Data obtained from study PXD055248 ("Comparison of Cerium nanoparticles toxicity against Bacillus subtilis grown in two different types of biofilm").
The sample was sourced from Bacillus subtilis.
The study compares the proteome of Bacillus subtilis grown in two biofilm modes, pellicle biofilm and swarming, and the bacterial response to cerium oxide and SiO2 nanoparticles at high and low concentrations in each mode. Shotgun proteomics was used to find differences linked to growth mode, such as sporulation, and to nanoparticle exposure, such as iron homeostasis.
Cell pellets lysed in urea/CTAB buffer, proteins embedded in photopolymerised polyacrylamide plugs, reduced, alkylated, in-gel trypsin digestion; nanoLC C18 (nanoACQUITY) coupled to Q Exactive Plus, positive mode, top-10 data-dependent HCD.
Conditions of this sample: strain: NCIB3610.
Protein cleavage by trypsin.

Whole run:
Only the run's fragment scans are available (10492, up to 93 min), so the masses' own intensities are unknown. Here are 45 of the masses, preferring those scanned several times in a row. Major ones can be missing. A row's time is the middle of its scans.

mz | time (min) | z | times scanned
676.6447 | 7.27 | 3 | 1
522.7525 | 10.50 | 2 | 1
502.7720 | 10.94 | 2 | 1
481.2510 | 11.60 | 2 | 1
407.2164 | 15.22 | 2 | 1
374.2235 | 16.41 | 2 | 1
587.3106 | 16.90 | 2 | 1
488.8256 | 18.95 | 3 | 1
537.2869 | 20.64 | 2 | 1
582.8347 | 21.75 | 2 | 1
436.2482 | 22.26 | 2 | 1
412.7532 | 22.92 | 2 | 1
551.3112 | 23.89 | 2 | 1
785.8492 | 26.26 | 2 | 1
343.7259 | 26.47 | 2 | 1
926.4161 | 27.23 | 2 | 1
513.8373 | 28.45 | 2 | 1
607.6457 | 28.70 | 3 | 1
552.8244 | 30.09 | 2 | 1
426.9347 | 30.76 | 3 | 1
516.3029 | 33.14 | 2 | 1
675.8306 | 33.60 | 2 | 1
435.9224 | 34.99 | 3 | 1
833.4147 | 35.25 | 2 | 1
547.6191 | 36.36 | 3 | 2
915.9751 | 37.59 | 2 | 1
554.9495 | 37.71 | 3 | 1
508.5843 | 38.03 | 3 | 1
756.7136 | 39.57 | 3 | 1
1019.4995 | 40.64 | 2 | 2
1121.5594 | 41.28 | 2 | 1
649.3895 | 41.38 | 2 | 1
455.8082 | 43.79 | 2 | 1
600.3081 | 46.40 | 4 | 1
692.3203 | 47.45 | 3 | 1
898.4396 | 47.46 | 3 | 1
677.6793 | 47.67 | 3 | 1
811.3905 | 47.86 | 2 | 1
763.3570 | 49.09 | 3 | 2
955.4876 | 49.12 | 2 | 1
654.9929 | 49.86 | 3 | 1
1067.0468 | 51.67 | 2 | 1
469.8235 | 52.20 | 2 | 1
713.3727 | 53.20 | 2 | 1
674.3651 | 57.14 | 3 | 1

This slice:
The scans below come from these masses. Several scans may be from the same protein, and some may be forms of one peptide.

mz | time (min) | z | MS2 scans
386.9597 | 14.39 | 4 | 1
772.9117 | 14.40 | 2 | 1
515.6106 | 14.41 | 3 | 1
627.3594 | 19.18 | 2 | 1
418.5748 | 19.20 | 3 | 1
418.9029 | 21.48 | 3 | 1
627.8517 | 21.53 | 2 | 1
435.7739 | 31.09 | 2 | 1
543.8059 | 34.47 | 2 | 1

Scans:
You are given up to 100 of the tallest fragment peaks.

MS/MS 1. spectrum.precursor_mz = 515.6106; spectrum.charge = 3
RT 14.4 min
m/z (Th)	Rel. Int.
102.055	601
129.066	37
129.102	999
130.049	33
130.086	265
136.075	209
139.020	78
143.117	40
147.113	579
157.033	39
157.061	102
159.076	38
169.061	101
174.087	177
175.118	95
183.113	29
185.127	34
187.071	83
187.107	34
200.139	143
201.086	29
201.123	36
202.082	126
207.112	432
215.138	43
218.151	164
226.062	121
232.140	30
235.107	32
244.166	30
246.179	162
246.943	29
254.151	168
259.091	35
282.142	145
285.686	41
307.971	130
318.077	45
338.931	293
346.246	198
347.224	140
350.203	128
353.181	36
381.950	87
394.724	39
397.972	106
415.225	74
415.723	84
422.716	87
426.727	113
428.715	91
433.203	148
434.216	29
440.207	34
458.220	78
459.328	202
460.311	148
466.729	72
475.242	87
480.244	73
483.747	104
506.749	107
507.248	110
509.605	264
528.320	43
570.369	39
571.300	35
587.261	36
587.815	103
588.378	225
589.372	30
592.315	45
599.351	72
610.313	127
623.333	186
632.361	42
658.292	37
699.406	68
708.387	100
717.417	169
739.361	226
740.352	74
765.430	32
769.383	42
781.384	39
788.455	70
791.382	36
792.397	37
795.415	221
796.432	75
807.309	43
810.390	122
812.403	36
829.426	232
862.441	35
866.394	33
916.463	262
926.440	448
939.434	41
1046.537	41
Possible peptides: {"EGIAKEEAEELKAK": "99%"}
Source protein: Large ribosomal subunit protein bL12 (rplL, P02394)
Ion assignments:
102.055  a1
129.102  y1-H2O
130.086  y1-NH3
147.113  y1
159.076  a2
169.061  b2-H2O
187.071  b2
200.139  y2-H2O
201.123  y2-NH3
218.151  y2
282.142  b3-H2O
285.686  y5-H2O++
346.246  y3
350.203  y6-H2O++
353.181  b4-H2O
394.724  y7++
459.328  y4
509.605  p-H2O+++
570.369  y5-H2O
587.815  y10++
588.378  y5
610.313  b6-H2O
623.333  y11++
699.406  y6-H2O
708.387  y13++
717.417  y6
739.361  b7-H2O
740.352  b7-NH3
788.455  y7
810.390  b8-H2O
939.434  b9-H2O
1046.537  y9

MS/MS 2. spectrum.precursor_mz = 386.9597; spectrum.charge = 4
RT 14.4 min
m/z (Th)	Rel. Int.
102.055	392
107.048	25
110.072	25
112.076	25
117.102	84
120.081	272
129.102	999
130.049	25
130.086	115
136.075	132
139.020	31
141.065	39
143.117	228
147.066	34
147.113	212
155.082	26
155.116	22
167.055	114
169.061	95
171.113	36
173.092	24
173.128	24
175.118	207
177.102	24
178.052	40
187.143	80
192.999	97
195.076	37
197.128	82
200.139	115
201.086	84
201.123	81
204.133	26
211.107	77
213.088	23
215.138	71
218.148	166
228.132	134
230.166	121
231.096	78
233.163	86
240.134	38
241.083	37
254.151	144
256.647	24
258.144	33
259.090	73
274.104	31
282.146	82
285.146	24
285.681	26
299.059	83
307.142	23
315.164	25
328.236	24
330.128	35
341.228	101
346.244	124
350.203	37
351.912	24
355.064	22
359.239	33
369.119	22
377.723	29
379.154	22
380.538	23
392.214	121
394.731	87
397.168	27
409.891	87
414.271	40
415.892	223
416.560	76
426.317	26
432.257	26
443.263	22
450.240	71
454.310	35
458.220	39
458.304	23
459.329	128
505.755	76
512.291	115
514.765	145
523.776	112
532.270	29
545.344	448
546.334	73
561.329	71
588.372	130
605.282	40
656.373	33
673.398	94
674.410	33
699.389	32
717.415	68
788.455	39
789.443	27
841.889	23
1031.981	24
The same neutral mass as scan 1, at another charge and at about the same time. Shared peaks include scan 1's y1, y2, y3, y4, y5, y6, y7 and y7++.
Possible peptides: {"EGIAKEEAEELKAK": "99%"}
Source protein: Large ribosomal subunit protein bL12 (rplL, P02394)
Ion assignments:
102.055  a1
129.102  y1-H2O
130.086  y1-NH3
147.113  y1
169.061  b2-H2O
200.139  y2-H2O
201.123  y2-NH3
218.148  y2
230.166  y4++
282.146  b3-H2O
285.681  y5-H2O++
328.236  y3-H2O
330.128  int. EEA
346.244  y3
350.203  y6-H2O++
392.214  y10+++
394.731  y7++
415.892  y11+++
450.240  y8-H2O++
459.329  y4
514.765  y9-H2O++
523.776  y9++
588.372  y5
699.389  y13-H2O++
717.415  y6
788.455  y7

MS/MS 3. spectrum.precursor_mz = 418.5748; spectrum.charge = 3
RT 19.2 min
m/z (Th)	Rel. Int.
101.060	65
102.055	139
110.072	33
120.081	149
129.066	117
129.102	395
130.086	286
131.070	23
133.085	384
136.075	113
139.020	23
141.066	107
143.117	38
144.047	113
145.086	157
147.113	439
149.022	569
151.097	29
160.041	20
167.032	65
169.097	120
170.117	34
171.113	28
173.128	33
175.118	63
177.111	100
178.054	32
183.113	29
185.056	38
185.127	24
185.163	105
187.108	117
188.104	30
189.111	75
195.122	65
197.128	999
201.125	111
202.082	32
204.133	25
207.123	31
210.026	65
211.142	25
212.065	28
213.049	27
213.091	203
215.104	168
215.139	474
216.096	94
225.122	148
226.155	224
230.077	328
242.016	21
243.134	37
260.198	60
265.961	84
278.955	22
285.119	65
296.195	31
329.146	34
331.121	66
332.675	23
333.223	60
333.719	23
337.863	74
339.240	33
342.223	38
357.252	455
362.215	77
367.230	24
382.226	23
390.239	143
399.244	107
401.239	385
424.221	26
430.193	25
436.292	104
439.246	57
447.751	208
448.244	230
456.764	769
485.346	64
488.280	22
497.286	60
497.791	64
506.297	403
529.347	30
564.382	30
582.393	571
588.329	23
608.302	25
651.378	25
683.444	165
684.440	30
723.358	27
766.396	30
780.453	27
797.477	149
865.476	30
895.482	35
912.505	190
Possible peptides: {"ELVDNTPKPLK": "99%"}
Source protein: Large ribosomal subunit protein bL12 (rplL, P02394)
Ion assignments:
102.055  a1
129.102  y1-H2O
130.086  y1-NH3
147.113  y1
187.108  int. VD-CO
188.104  int. NT-CO
202.082  int. DN-CO
215.104  int. VD
215.139  a2
216.096  int. NT
225.122  b2-H2O
226.155  int. PK
230.077  int. DN
243.134  b2
260.198  y2
329.146  int. VDN
333.223  y6-H2O++
333.719  y6-NH3++
337.863  y9+++
339.240  y3-H2O
342.223  y6++
357.252  y3
390.239  y7-H2O++
399.244  y7++
430.193  int. VDNT
436.292  int. PKPL
447.751  y8-H2O++
448.244  y8-NH3++
456.764  y8++
485.346  y4
497.286  y9-H2O++
497.791  y9-NH3++
506.297  y9++
582.393  y5
683.444  y6
780.453  y7-NH3
797.477  y7
895.482  y8-NH3
912.505  y8

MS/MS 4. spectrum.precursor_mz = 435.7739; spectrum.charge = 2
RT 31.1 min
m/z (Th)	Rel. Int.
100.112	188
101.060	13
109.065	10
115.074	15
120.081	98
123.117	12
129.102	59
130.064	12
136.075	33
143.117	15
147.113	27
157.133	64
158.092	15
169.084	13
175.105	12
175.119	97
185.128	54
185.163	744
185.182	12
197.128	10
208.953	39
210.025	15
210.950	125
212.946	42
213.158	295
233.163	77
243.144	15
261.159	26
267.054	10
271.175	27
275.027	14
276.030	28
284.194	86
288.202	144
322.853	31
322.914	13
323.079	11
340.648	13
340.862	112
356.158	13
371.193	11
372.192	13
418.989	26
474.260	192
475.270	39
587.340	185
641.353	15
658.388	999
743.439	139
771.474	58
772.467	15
Possible peptides: {"VIAIGEIR": "99%"}
Source protein: DNA-3-methyladenine glycosylase (alkA, P37878)
Ion assignments:
157.133  int. IA-CO
158.092  y1-NH3
175.119  y1
185.128  int. IA
185.163  a2
213.158  b2
271.175  y2-NH3
284.194  b3
288.202  y2
371.193  int. AIGE
474.260  y4
587.340  y5
641.353  y6-NH3
658.388  y6
771.474  y7

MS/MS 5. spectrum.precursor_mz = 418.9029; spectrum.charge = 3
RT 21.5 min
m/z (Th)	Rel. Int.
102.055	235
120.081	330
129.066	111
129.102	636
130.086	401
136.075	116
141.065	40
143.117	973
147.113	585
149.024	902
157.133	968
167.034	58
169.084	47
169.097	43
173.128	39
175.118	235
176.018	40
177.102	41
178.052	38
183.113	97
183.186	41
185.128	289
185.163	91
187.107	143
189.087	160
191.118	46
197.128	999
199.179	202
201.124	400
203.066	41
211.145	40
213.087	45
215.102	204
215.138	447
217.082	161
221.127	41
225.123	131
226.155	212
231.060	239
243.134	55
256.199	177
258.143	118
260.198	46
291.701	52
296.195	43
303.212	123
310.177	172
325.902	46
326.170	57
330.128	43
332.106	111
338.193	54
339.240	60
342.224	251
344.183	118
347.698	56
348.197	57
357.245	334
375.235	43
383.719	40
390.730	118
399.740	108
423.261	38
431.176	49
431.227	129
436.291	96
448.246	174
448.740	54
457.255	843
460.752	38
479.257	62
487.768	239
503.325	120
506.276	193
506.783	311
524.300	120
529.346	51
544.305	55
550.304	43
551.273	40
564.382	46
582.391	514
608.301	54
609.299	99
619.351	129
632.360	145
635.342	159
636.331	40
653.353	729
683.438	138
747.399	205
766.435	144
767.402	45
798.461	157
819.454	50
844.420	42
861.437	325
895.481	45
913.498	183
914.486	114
Against scan 3, the neutral mass is about 0.98 Da heavier. Shared peaks include scan 3's b2, y1, y2, y3, y5, y6 and y6++. Moved by the same mass, divided by the ion's charge: that scan's y7 to 798.461, y7++ to 399.740, y8 to 913.498, y8++ to 457.255, y9++ to 506.783.
Possible peptides: {"ELVDN(+0.98)TPKPLK": "99%"}
Source protein: Large ribosomal subunit protein bL12 (rplL, P02394)
Ion assignments:
102.055  a1
129.102  y1-H2O
130.086  y1-NH3
147.113  y1
215.138  a2
225.123  b2-H2O
243.134  b2
260.198  y2
291.701  y5++
330.128  int. VDN(+0.98)
332.106  int. DN(+0.98)T
338.193  y9+++
339.240  y3-H2O
342.224  y6++
357.245  y3
390.730  y7-H2O++
399.740  y7++
431.176  int. VDN(+0.98)T
436.291  int. PKPL
448.246  y8-H2O++
448.740  y8-NH3++
457.255  y8++
506.783  y9++
582.391  y5
683.438  y6
798.461  y7
895.481  y8-H2O
913.498  y8

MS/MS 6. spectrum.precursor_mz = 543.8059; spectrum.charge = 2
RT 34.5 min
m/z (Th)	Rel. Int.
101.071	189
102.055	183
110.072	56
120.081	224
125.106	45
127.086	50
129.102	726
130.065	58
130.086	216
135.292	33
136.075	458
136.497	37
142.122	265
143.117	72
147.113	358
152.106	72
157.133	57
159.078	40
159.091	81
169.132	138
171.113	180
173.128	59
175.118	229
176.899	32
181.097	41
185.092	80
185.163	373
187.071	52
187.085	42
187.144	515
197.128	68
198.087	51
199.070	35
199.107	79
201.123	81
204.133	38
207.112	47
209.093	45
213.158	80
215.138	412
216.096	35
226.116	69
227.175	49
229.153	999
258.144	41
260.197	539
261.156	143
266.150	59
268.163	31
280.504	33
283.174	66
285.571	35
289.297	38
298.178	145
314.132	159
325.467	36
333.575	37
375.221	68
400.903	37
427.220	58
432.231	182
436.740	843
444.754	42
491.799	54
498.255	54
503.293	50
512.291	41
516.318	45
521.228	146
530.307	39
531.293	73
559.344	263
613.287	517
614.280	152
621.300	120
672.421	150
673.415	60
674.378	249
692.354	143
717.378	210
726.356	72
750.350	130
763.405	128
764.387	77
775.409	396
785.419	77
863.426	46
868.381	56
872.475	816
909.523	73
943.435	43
Possible peptides: {"LTPTDLADIK": "99%"}
Source protein: DNA-3-methyladenine glycosylase (alkA, P37878)
Ion assignments:
129.102  y1-H2O
130.086  y1-NH3
147.113  y1
187.144  a2
197.128  b2-H2O
215.138  b2
260.197  y2
375.221  y3
427.220  int. PTDL
436.740  y8++
498.255  int. PTDLA
559.344  y5
613.287  int. PTDLAD
674.378  y6
775.409  y7
872.475  y8

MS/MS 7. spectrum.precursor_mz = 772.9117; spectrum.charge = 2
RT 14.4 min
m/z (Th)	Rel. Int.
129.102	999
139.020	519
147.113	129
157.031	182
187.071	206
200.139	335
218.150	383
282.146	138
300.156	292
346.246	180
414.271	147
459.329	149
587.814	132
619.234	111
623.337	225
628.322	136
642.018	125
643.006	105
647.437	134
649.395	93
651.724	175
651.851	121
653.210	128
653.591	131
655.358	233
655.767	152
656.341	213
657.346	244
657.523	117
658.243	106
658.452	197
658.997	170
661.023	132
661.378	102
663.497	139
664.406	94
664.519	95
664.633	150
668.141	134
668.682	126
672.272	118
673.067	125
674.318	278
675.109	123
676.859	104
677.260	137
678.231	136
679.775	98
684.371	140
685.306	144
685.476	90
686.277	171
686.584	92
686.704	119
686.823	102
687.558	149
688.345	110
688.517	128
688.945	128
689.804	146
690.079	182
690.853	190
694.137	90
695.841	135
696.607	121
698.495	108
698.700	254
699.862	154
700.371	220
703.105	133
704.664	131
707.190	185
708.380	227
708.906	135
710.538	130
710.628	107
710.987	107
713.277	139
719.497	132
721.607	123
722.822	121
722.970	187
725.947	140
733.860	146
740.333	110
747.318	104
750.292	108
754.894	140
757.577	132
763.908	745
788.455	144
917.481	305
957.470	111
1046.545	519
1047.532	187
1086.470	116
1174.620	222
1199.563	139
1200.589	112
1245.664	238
Same neutral mass as scan 2, at another charge and at about the same time. Shared peaks include that scan's y1, y2, y3, y4 and y7.
Possible peptides: {"EGIAKEEAEELKAK": "99%"}
Source protein: Large ribosomal subunit protein bL12 (rplL, P02394)
Ion assignments:
129.102  y1-H2O
147.113  y1
187.071  b2
200.139  y2-H2O
218.150  y2
282.146  b3-H2O
300.156  b3
346.246  y3
459.329  y4
587.814  y10++
623.337  y11++
628.322  b6
690.853  b13-H2O++
699.862  b13++
708.380  y13++
740.333  b7-NH3
763.908  p-H2O++
788.455  y7
917.481  y8
957.470  b9
1046.545  y9
1174.620  y10
1199.563  b11
1245.664  y11

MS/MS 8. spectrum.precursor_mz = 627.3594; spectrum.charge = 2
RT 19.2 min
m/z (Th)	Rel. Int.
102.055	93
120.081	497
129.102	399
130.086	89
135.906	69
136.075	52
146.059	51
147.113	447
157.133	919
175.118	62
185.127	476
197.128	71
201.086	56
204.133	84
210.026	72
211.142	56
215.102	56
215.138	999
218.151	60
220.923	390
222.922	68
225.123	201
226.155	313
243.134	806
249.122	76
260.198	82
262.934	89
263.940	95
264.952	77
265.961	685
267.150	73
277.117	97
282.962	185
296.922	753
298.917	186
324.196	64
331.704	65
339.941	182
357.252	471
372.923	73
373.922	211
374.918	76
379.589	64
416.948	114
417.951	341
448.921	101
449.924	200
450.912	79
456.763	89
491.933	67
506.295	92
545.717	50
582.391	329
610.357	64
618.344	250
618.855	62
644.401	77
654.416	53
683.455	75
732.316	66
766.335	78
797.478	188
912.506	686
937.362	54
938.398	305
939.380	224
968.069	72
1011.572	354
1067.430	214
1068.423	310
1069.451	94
Same neutral mass as scan 3, at another charge and at about the same time. The peaks in common include that scan's y2, y3, y5, y6, y7, y8, y8++ and y9++.
Possible peptides: {"ELVDNTPKPLK": "99%"}
Source protein: Large ribosomal subunit protein bL12 (rplL, P02394)
Ion assignments:
102.055  a1
129.102  y1-H2O
130.086  y1-NH3
147.113  y1
215.138  a2
225.123  b2-H2O
243.134  b2
260.198  y2
324.196  b3-H2O
357.252  y3
456.763  y8++
506.295  y9++
582.391  y5
618.344  p-H2O++
618.855  p-NH3++
683.455  y6
797.478  y7
912.506  y8
1011.572  y9

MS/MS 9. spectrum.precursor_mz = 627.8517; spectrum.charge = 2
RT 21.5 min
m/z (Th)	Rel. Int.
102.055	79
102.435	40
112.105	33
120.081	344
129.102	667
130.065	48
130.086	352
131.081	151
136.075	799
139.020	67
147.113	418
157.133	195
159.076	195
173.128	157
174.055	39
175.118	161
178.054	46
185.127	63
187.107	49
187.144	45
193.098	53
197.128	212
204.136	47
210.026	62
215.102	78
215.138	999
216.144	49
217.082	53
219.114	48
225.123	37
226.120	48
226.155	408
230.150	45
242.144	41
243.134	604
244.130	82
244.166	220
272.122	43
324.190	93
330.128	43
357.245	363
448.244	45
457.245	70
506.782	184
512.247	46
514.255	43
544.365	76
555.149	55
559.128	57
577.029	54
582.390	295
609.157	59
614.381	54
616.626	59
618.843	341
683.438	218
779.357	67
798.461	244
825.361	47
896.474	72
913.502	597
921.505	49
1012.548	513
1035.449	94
Same neutral mass as scan 5, in a different charge state and at about the same time. Recurring here: scan 5's y1, y3, y5, y6, y7, y8, y8++ and y9++.
Possible peptides: {"ELVDN(+0.98)TPKPLK": "99%"}
Source protein: Large ribosomal subunit protein bL12 (rplL, P02394)
Ion assignments:
102.055  a1
129.102  y1-H2O
130.086  y1-NH3
147.113  y1
187.107  int. VD-CO
215.102  int. VD
215.138  a2
225.123  b2-H2O
243.134  b2
324.190  b3-H2O
330.128  int. VDN(+0.98)
357.245  y3
448.244  y8-H2O++
457.245  y8++
506.782  y9++
582.390  y5
618.843  p-H2O++
683.438  y6
798.461  y7
896.474  y8-NH3
913.502  y8
1012.548  y9

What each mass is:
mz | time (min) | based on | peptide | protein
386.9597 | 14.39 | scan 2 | EGIAKEEAEELKAK | rplL
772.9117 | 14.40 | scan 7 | EGIAKEEAEELKAK | rplL
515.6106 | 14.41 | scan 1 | EGIAKEEAEELKAK | rplL
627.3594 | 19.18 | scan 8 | ELVDNTPKPLK | rplL
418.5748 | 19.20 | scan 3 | ELVDNTPKPLK | rplL
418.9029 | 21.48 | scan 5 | ELVDN(+0.98)TPKPLK | rplL
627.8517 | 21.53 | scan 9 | ELVDN(+0.98)TPKPLK | rplL
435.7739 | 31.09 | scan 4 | VIAIGEIR | alkA
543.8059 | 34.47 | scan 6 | LTPTDLADIK | alkA

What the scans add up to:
- Scans 1, 2, 3, 5, 7, 8 and 9: 2 peptides of Large ribosomal subunit protein bL12 (rplL, P02394). These scans cover residues 88-112 of its 123 residues.
- Scans 4 and 6: 2 peptides of DNA-3-methyladenine glycosylase (alkA, P37878). These scans cover residues 46-53 and 182-191 of its 303 residues.